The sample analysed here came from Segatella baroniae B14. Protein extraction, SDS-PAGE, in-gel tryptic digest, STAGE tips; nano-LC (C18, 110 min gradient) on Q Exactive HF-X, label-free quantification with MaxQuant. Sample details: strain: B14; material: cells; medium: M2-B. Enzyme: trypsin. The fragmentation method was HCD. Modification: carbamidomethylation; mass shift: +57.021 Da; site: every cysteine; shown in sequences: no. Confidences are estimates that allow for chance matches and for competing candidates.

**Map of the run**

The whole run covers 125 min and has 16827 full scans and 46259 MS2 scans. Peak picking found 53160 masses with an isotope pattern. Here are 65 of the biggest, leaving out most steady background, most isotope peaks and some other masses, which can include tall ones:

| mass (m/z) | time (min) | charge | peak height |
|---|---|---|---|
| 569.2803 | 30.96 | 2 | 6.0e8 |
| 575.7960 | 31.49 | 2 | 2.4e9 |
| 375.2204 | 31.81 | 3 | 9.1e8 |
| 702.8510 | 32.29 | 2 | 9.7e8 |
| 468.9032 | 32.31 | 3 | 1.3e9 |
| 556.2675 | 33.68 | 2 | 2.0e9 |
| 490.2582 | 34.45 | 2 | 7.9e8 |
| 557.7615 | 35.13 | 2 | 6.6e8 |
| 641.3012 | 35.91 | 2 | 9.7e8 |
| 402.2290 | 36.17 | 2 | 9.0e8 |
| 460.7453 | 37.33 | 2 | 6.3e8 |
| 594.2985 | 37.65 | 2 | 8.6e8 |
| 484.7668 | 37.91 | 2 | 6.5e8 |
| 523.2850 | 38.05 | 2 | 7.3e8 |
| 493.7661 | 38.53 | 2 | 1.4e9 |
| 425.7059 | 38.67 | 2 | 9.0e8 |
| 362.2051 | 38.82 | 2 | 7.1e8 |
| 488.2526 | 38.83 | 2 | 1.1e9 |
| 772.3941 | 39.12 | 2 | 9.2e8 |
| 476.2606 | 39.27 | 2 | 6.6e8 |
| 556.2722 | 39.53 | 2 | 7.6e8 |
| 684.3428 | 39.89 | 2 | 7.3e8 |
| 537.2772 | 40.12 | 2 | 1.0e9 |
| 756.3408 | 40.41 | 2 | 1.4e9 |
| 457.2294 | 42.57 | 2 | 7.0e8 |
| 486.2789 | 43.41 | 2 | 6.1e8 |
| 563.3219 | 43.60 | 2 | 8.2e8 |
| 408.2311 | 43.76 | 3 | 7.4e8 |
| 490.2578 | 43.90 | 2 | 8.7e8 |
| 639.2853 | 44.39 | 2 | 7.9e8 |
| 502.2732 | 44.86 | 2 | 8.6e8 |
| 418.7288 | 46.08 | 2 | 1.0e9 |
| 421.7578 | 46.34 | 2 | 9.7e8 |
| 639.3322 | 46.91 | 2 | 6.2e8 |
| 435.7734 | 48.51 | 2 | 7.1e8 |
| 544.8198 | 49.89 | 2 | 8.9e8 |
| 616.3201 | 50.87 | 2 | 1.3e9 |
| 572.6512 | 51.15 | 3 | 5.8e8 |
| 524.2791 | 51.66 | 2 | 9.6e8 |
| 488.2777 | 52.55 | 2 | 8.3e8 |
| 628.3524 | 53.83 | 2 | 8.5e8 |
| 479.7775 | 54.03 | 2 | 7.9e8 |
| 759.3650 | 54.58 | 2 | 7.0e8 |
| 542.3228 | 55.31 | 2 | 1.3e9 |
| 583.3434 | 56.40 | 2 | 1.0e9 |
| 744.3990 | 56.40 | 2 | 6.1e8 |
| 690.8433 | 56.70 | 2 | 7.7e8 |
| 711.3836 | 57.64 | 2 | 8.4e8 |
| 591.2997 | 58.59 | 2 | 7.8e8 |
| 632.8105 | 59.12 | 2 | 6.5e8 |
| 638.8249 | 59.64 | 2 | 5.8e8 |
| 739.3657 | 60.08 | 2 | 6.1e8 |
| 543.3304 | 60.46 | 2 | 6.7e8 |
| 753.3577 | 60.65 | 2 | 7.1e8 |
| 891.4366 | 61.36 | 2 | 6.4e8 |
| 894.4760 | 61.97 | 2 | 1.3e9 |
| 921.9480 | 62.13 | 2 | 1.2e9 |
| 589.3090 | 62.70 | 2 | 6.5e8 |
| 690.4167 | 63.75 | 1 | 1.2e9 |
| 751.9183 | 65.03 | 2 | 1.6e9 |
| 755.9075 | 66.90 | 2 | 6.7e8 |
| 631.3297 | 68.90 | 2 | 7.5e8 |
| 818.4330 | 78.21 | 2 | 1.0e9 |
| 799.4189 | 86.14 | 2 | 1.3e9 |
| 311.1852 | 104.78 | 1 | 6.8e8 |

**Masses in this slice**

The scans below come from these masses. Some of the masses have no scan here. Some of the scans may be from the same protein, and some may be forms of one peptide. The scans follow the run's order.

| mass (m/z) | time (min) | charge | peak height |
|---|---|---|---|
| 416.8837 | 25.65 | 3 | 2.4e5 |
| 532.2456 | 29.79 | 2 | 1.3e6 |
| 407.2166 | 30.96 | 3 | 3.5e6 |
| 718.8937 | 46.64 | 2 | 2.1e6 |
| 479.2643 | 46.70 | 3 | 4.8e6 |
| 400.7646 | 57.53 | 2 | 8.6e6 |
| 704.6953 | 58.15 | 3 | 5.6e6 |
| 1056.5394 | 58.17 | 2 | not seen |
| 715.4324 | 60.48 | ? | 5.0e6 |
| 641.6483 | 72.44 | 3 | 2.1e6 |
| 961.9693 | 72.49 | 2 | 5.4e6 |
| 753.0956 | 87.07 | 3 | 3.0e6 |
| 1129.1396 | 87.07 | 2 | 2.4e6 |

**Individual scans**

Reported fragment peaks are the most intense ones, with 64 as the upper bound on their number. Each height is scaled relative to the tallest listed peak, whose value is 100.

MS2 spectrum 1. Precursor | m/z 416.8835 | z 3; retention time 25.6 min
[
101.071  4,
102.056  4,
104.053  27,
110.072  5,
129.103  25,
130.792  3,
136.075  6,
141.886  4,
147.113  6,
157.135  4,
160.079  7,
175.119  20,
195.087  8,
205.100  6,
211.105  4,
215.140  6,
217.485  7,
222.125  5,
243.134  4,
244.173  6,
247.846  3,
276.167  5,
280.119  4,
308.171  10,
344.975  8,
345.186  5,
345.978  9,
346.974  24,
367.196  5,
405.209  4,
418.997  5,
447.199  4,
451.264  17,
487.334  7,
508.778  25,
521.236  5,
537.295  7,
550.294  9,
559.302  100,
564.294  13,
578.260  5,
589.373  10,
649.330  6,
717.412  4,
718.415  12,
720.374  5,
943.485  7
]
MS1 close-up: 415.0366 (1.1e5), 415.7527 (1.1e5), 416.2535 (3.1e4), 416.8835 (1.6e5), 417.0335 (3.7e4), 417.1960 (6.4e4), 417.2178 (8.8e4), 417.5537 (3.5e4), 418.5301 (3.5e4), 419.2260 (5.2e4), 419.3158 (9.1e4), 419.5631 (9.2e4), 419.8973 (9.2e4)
Identified fragments: imm E at 102.056 | imm M at 104.053 | y1 at 175.119 | a2 at 205.100 | y4^2 at 244.173 | y7^2 at 451.264 | y4 at 487.334 | y8^2 at 508.778 | y9-H2O^2 at 550.294 | y9^2 at 559.302
Hits: {"MTDREEALKR": 0.90}

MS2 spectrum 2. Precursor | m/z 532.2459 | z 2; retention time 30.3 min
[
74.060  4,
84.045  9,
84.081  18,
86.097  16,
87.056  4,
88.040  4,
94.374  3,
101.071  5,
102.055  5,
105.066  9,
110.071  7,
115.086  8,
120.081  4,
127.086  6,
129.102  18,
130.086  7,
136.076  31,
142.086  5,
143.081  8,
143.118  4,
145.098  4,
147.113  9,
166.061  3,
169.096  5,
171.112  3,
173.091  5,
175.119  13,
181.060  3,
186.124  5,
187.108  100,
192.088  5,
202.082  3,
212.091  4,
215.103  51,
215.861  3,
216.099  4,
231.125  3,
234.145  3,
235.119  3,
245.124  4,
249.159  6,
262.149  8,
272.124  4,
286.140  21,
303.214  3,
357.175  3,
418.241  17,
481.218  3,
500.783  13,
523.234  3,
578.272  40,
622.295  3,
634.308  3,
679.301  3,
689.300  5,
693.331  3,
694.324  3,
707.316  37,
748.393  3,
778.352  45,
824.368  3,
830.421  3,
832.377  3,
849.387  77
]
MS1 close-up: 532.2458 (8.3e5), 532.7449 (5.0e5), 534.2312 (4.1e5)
Identified fragments: imm E-H2O at 84.045 | a1 at 88.040 | imm E at 102.055 | internal AA-CO at 115.086 | internal AA at 143.081 | internal VA-CO at 143.118 | internal VA at 171.112 | y1 at 175.119 | a2 at 187.108 | b2 at 215.103 | y2-NH3 at 245.124 | y2 at 262.149 | internal AAE at 272.124 | b3 at 286.140 | b4 at 357.175 | y4 at 418.241 | y5 at 578.272 | y6-H2O at 689.300 | y6 at 707.316 | y7 at 778.352 | y8 at 849.387
Hits: {"DVAAECGVSR": 0.99}

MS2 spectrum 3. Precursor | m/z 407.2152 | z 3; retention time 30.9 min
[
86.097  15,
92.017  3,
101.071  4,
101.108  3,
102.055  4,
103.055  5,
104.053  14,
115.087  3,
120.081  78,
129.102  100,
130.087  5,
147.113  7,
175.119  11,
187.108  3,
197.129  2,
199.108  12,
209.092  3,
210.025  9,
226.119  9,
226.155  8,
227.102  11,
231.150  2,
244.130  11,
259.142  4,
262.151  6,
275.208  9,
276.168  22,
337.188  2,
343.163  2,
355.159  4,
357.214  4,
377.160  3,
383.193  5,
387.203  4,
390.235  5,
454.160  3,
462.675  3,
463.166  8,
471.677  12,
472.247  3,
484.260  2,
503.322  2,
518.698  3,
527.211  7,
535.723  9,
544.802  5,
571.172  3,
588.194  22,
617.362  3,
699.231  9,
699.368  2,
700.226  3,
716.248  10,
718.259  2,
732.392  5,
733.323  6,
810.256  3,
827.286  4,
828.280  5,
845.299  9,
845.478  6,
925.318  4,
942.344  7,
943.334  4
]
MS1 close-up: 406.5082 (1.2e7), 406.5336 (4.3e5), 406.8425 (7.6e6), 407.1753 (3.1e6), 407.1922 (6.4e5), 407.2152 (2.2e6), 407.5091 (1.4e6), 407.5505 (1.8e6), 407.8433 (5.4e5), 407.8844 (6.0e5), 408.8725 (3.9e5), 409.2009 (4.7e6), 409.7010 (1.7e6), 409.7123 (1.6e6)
Identified fragments: imm L/I at 86.097 | imm K at 101.108 | imm M at 104.053 | y1-H2O at 129.102 | y1-NH3 at 130.087 | y1 at 147.113 | y3-NH3^2 at 187.108 | y2 at 275.208 | y3 at 390.235 | y4 at 503.322 | y9^2 at 544.802 | y5 at 617.362 | y6 at 732.392 | y7 at 845.478
Hits: {"MDKIDNLDKK": 0.90}

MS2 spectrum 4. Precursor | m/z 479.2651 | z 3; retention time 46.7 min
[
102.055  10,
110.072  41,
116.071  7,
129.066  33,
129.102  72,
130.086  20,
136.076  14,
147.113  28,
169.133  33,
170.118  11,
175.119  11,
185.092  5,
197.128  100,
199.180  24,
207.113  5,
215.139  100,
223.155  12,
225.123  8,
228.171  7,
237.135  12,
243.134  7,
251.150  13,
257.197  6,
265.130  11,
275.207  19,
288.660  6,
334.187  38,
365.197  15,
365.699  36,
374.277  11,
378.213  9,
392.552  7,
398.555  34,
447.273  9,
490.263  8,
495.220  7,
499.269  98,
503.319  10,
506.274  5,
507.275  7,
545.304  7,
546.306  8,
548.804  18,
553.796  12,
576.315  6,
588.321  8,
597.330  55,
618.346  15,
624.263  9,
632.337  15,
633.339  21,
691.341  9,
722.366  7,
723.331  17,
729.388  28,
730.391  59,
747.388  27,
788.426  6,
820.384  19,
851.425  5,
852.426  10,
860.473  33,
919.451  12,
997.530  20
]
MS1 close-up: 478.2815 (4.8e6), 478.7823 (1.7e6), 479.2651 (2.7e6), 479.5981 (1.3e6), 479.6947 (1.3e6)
Identified fragments: a1 at 102.055 | imm H at 110.072 | y1-H2O at 129.102 | y1-NH3 at 130.086 | y1 at 147.113 | internal PV-CO at 169.133 | internal PV at 197.128 | a2 at 215.139 | internal HI-CO at 223.155 | b2-H2O at 225.123 | internal VK at 228.171 | internal VH at 237.135 | b2 at 243.134 | internal HI at 251.150 | y2-H2O at 257.197 | y2 at 275.207 | b5^2 at 288.660 | internal PVH at 334.187 | y3 at 374.277 | y10^3 at 398.555 | internal IPVH at 447.273 | y8-H2O^2 at 490.263 | internal HIED at 495.220 | y8^2 at 499.269 | y4 at 503.319 | y9^2 at 548.804 | b5 at 576.315 | y10-H2O^2 at 588.321 | y10^2 at 597.330 | y5 at 618.346 | internal PVHIED at 691.341 | y6 at 747.388 | y7 at 860.473 | y8 at 997.530
Hits: {"EIPVHIEDEVKK": 0.99}

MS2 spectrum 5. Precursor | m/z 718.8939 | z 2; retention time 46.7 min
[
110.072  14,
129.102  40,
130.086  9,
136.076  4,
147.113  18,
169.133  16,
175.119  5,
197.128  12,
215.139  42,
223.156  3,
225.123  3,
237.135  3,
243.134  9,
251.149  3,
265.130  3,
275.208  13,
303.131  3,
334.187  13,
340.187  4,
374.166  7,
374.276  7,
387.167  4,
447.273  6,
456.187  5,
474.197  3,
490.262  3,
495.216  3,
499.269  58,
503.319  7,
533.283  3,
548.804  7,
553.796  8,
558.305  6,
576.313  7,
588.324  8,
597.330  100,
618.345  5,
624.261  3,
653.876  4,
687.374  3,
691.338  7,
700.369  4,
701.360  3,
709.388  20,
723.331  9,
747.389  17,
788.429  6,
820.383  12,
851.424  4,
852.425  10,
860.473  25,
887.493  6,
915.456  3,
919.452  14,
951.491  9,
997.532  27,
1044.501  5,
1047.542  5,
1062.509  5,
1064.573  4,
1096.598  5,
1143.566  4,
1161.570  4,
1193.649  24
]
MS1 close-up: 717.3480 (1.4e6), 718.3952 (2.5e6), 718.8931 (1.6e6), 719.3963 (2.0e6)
Identified fragments: imm H at 110.072 | y1-H2O at 129.102 | y1-NH3 at 130.086 | y1 at 147.113 | internal PV-CO at 169.133 | internal PV at 197.128 | a2 at 215.139 | internal HI-CO at 223.156 | b2-H2O at 225.123 | internal VH at 237.135 | b2 at 243.134 | internal HI at 251.149 | y2 at 275.208 | internal PVH at 334.187 | b3 at 340.187 | y3 at 374.276 | internal IPVH at 447.273 | y8-H2O^2 at 490.262 | internal HIED at 495.216 | y8^2 at 499.269 | y4 at 503.319 | y9^2 at 548.804 | b5-H2O at 558.305 | b5 at 576.313 | y10-H2O^2 at 588.324 | y10^2 at 597.330 | y5 at 618.345 | y11^2 at 653.876 | internal PVHIED at 691.338 | precursor-H2O^2 at 709.388 | y6 at 747.389 | y7 at 860.473 | b8-H2O at 915.456 | y8 at 997.532 | b9-H2O at 1044.501 | b9 at 1062.509 | y9 at 1096.598 | b10-H2O at 1143.566 | b10 at 1161.570 | y10 at 1193.649
Hits: {"EIPVHIEDEVKK selected as M+1": 0.99}

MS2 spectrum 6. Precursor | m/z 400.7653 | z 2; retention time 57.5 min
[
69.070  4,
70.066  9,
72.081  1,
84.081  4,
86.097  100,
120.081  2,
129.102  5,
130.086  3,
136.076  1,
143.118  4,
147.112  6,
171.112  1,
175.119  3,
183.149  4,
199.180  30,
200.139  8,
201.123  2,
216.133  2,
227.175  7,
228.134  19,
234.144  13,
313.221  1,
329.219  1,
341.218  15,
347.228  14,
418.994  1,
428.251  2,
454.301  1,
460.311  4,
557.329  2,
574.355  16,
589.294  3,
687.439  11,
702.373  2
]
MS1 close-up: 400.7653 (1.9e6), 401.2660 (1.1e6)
Identified fragments: imm K-NH3 at 84.081 | imm L/I at 86.097 | y1-H2O at 129.102 | y1-NH3 at 130.086 | y1 at 147.112 | a2 at 199.180 | internal LN-CO at 200.139 | internal LS at 201.123 | y2-H2O at 216.133 | b2 at 227.175 | internal LN at 228.134 | y2 at 234.144 | a3 at 313.221 | y3-H2O at 329.219 | b3 at 341.218 | y3 at 347.228 | internal NILS at 428.251 | b4 at 454.301 | y4 at 460.311 | y5-NH3 at 557.329 | y5 at 574.355 | y6 at 687.439
Hits: {"ILNILSK": 0.99}

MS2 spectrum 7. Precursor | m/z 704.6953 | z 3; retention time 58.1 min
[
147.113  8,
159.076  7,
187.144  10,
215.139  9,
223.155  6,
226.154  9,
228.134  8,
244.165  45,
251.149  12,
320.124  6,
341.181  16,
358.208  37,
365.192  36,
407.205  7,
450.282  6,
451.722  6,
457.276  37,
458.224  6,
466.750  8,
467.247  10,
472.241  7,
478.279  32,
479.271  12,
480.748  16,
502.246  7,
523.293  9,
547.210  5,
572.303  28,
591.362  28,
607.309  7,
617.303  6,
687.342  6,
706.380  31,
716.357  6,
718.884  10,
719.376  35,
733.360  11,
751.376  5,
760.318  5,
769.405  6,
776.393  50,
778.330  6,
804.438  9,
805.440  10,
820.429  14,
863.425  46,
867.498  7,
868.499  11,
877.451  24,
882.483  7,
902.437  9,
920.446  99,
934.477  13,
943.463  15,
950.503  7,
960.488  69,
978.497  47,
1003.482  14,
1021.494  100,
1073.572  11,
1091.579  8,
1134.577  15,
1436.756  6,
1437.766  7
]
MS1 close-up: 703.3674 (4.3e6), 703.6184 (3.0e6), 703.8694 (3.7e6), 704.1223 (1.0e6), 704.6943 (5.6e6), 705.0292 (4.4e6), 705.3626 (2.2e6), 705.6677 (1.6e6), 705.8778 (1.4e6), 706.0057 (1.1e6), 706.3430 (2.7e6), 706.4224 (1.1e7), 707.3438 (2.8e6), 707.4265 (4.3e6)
Identified fragments: y1 at 147.113 | internal GT at 159.076 | internal TI-CO at 187.144 | internal TI at 215.139 | internal HL-CO at 223.155 | y2-H2O at 226.154 | b2 at 228.134 | y2 at 244.165 | internal HL at 251.149 | internal GFD at 320.124 | y3-NH3 at 341.181 | y3 at 358.208 | b3 at 365.192 | a4 at 450.282 | y9-H2O^2 at 451.722 | y4 at 457.276 | b4 at 478.279 | b9-H2O^2 at 480.748 | y10-H2O^2 at 502.246 | y5 at 572.303 | b5 at 591.362 | y6 at 719.376 | y7 at 776.393 | b7 at 820.429 | y8 at 863.425 | b8 at 877.451 | y9-H2O at 902.437 | y9 at 920.446 | a9 at 950.503 | b9-H2O at 960.488 | b9 at 978.497 | y10-H2O at 1003.482 | y10 at 1021.494 | b10-H2O at 1073.572 | b10 at 1091.579 | y11 at 1134.577
Hits: {"VQHLIDNGTITGSGFDVNPK": 0.99}

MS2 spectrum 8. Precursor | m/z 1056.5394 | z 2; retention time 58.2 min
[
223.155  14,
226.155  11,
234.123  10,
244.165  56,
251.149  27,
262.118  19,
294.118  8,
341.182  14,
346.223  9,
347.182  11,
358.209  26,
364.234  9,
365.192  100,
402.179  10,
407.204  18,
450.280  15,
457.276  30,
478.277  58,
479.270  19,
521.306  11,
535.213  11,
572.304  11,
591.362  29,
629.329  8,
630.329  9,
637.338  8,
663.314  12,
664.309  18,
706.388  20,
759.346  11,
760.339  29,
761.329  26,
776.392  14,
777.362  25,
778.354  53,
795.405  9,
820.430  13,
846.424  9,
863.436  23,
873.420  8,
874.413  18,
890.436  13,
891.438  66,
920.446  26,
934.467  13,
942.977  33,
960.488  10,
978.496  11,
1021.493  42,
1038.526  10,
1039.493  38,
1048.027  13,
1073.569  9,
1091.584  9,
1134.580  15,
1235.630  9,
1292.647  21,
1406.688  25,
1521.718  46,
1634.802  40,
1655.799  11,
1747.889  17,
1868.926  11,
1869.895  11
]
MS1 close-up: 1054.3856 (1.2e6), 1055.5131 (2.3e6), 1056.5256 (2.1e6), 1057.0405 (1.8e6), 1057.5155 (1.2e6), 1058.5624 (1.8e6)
The same neutral mass as scan 7, at another charge and at about the same time. The peaks in common include scan 7's y2, y3, y4, y5, y7, y9, y10 and y11.
Identified fragments: internal HL-CO at 223.155 | y2-H2O at 226.155 | y2 at 244.165 | internal HL at 251.149 | y3-NH3 at 341.182 | b3-H2O at 347.182 | y3 at 358.209 | internal HLI at 364.234 | b3 at 365.192 | a4 at 450.280 | y4 at 457.276 | b4 at 478.277 | y5 at 572.304 | b5 at 591.362 | b6 at 706.388 | y7 at 776.392 | b7 at 820.430 | y9 at 920.446 | y18-NH3^2 at 934.467 | y18^2 at 942.977 | b9-H2O at 960.488 | b9 at 978.496 | y10 at 1021.493 | precursor-NH3^2 at 1048.027 | b10-H2O at 1073.569 | b10 at 1091.584 | y11 at 1134.580 | y12 at 1235.630 | y13 at 1292.647 | y14 at 1406.688 | y15 at 1521.718 | y16 at 1634.802 | b16 at 1655.799 | y17 at 1747.889 | b18 at 1868.926
Hits: {"VQHLIDNGTITGSGFDVNPK": 0.99}

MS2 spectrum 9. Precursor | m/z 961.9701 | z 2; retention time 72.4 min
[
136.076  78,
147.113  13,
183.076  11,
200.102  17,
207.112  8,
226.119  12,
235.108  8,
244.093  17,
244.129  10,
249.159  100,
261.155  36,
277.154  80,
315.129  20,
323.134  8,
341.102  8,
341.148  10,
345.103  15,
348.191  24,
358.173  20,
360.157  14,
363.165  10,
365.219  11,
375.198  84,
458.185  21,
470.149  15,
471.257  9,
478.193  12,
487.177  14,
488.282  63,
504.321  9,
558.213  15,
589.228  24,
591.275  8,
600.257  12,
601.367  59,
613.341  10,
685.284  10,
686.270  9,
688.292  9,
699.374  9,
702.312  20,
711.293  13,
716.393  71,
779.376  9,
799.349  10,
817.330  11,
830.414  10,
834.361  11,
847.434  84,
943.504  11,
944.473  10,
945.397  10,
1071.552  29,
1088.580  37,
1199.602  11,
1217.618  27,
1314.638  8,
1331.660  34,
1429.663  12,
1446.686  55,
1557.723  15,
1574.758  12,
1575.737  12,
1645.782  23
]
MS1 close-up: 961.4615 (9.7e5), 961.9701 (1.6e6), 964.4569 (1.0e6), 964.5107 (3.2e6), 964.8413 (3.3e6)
Identified fragments: imm Y at 136.076 | y1 at 147.113 | internal AQ at 200.102 | internal YA-CO at 207.112 | internal YA at 235.108 | internal QD at 244.093 | y2-NH3 at 244.129 | a2 at 249.159 | y2 at 261.155 | b2 at 277.154 | internal AQD at 315.129 | b3 at 348.191 | y3-NH3 at 358.173 | internal LMD at 360.157 | internal YAQ at 363.165 | y3 at 375.198 | y4-NH3 at 471.257 | internal YAQD at 478.193 | internal QDNE at 487.177 | y4 at 488.282 | b5 at 591.275 | y5 at 601.367 | b6-NH3 at 688.292 | y6 at 716.393 | b7-NH3 at 817.330 | y7-NH3 at 830.414 | b7 at 834.361 | y7 at 847.434 | b8-NH3 at 945.397 | y9-NH3 at 1071.552 | y9 at 1088.580 | y10-H2O at 1199.602 | y10 at 1217.618 | y11-NH3 at 1314.638 | y11 at 1331.660 | y12-NH3 at 1429.663 | y12 at 1446.686 | y13-NH3 at 1557.723 | y13 at 1574.758 | y14 at 1645.782
Hits: {"LYAQDNEQLMDLLNNK selected as M+1": 0.99}

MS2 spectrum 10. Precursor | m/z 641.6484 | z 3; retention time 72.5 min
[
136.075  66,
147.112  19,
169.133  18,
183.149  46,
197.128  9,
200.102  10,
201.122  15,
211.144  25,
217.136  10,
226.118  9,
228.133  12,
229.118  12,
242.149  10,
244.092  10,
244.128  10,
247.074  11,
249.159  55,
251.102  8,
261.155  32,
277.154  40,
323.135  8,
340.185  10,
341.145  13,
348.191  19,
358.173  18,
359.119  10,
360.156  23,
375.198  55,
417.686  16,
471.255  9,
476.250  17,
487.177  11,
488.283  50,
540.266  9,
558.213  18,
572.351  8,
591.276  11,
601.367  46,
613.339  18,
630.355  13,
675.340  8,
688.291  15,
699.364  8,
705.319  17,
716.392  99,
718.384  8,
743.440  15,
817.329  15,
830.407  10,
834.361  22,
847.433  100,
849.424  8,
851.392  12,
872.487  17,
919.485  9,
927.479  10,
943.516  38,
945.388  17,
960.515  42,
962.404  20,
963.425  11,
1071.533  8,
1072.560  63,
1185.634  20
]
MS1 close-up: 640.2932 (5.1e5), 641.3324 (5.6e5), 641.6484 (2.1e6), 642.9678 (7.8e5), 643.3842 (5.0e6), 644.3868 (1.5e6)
Identified fragments: imm Y at 136.075 | y1 at 147.112 | internal AQ at 200.102 | internal DL-CO at 201.122 | internal LN at 228.133 | internal DL at 229.118 | internal QL at 242.149 | internal QD at 244.092 | y2-NH3 at 244.128 | internal MD at 247.074 | a2 at 249.159 | y2 at 261.155 | b2 at 277.154 | b3 at 348.191 | y3-NH3 at 358.173 | internal DNE at 359.119 | internal LMD at 360.156 | y3 at 375.198 | y4-NH3 at 471.255 | b4 at 476.250 | internal QDNE at 487.177 | y4 at 488.283 | b5 at 591.276 | y5 at 601.367 | b6-NH3 at 688.291 | y6-NH3 at 699.364 | b6 at 705.319 | y6 at 716.392 | b7-NH3 at 817.329 | y7-NH3 at 830.407 | b7 at 834.361 | y7 at 847.433 | b8-NH3 at 945.388 | y8 at 960.515
Hits: {"LYAQDNEQLMDLLNNK selected as M+1": 0.99}

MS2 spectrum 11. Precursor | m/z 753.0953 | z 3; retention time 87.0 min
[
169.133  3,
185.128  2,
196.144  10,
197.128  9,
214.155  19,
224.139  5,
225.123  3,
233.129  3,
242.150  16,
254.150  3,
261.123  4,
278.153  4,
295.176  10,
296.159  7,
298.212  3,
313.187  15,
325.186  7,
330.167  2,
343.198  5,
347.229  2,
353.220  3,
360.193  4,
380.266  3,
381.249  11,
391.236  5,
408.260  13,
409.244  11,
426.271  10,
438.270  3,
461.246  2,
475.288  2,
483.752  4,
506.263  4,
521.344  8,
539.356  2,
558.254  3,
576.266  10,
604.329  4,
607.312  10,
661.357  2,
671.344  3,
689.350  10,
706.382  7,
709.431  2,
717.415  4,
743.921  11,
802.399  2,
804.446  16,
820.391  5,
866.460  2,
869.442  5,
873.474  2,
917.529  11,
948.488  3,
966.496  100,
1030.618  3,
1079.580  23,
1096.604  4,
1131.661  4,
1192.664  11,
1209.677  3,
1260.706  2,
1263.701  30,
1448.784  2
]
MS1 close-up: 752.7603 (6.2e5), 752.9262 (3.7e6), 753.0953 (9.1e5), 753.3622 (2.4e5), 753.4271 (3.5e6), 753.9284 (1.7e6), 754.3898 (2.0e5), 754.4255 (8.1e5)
Identified fragments: a2 at 214.155 | b2-H2O at 224.139 | b2-NH3 at 225.123 | b2 at 242.150 | internal PGV at 254.150 | b3-H2O at 325.186 | internal SLE at 330.167 | b3 at 343.198 | y3 at 347.229 | internal PGVV at 353.220 | b4-H2O at 438.270 | y4 at 475.288 | y5 at 604.329 | b7 at 709.431 | y6 at 717.415 | y7 at 804.446 | y8 at 917.529 | y9 at 1030.618 | y10 at 1131.661 | y11 at 1260.706 | y13 at 1448.784
Hits: {"LQTIPGVVSTETLISLEQSIK selected as M+1": 0.99}

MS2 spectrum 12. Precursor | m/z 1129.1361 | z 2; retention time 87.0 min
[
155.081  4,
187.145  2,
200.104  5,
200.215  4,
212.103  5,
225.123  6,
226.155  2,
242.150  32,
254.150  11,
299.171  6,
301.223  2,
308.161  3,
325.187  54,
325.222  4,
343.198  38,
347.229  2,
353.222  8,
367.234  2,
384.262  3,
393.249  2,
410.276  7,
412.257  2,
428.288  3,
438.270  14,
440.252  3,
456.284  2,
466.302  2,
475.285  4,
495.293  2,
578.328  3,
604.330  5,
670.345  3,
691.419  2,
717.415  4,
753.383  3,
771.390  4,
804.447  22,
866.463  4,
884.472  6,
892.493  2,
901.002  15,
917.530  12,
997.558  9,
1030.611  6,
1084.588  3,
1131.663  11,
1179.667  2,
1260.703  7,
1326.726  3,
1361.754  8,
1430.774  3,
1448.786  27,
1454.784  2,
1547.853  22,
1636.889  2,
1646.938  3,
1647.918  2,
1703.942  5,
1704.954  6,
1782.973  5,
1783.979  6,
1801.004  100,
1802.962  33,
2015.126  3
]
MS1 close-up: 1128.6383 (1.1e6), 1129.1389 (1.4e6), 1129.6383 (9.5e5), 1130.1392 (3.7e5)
Identified fragments: internal PG at 155.081 | b2-NH3 at 225.123 | b2 at 242.150 | internal PGV at 254.150 | b3-H2O at 325.187 | b3 at 343.198 | y3 at 347.229 | internal IPGV at 367.234 | a4 at 428.288 | b4-H2O at 438.270 | internal QTIP at 440.252 | b4 at 456.284 | y4 at 475.285 | y5 at 604.330 | b7-H2O at 691.419 | y6 at 717.415 | y7 at 804.447 | y17-NH3^2 at 892.493 | y17^2 at 901.002 | y8 at 917.530 | y9 at 1030.611 | y10 at 1131.663 | y11 at 1260.703 | y12 at 1361.754 | y13-H2O at 1430.774 | y13 at 1448.786 | y14 at 1547.853 | y16 at 1703.942 | y16 isotope at 1704.954 | y17-H2O at 1782.973 | y17-NH3 at 1783.979 | y17 at 1801.004 | y19 at 2015.126
Hits: {"LQTIPGVVSTETLISLEQSIK selected as M+1": 0.99}

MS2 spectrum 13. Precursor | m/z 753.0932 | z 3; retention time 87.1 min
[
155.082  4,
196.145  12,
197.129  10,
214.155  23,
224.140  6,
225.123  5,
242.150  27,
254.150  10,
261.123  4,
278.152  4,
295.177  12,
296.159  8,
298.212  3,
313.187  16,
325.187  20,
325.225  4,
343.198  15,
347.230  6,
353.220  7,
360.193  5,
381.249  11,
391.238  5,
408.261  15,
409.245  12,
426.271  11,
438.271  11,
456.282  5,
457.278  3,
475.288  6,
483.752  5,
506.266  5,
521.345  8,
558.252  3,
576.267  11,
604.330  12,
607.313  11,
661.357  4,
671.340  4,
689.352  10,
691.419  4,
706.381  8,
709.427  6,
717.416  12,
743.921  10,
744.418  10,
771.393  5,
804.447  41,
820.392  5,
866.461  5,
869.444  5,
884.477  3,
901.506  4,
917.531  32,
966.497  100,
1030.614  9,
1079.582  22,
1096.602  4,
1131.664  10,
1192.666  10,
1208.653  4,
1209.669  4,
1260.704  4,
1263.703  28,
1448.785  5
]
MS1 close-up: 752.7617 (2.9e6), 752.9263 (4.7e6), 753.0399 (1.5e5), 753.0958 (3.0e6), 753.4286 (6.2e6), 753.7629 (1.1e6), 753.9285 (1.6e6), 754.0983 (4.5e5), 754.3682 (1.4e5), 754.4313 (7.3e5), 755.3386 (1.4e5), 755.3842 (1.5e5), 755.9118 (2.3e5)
Identified fragments: a2 at 214.155 | b2-H2O at 224.140 | b2-NH3 at 225.123 | b2 at 242.150 | internal PGV at 254.150 | b3-H2O at 325.187 | b3 at 343.198 | y3 at 347.230 | internal PGVV at 353.220 | b4-H2O at 438.271 | b4 at 456.282 | y4-H2O at 457.278 | y4 at 475.288 | y5 at 604.330 | b7-H2O at 691.419 | b7 at 709.427 | y6 at 717.416 | y7 at 804.447 | y8 at 917.531 | y9 at 1030.614 | y10 at 1131.664 | b12-H2O at 1208.653 | y11 at 1260.704 | y13 at 1448.785
Hits: {"LQTIPGVVSTETLISLEQSIK selected as M+1": 0.99}

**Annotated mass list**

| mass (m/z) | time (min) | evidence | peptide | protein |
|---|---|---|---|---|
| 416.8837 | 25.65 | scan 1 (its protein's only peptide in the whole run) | MTDREEALKR | Iron uptake regulatory protein (D8DTP6) (rests on one peptide) |
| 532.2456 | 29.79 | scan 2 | DVAAECGVSR | asnC |
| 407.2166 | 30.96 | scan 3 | MDKIDNLDKK | asnC |
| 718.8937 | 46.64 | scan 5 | EIPVHIEDEVKK selected as M+1 | asnC |
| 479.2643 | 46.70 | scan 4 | EIPVHIEDEVKK | asnC |
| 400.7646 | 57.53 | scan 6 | ILNILSK | asnC |
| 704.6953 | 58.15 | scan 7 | VQHLIDNGTITGSGFDVNPK | asnC |
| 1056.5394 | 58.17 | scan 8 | VQHLIDNGTITGSGFDVNPK | asnC |
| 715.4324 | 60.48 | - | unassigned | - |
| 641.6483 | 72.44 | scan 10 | LYAQDNEQLMDLLNNK selected as M+1 | asnC |
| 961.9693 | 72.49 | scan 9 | LYAQDNEQLMDLLNNK selected as M+1 | asnC |
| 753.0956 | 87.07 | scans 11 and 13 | LQTIPGVVSTETLISLEQSIK selected as M+1 | asnC |
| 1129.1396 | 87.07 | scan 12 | LQTIPGVVSTETLISLEQSIK selected as M+1 | asnC |

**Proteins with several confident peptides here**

- Scans 2, 3, 4, 5, 6, 7, 8, 9, 10, 11, 12 and 13: 7 peptides of Transcriptional regulator, AsnC Family (asnC, D8DZT6, Segatella baroniae). These scans cover residues 1-17, 25-34, 41-60, 109-145 and 147-158 of its 158 residues.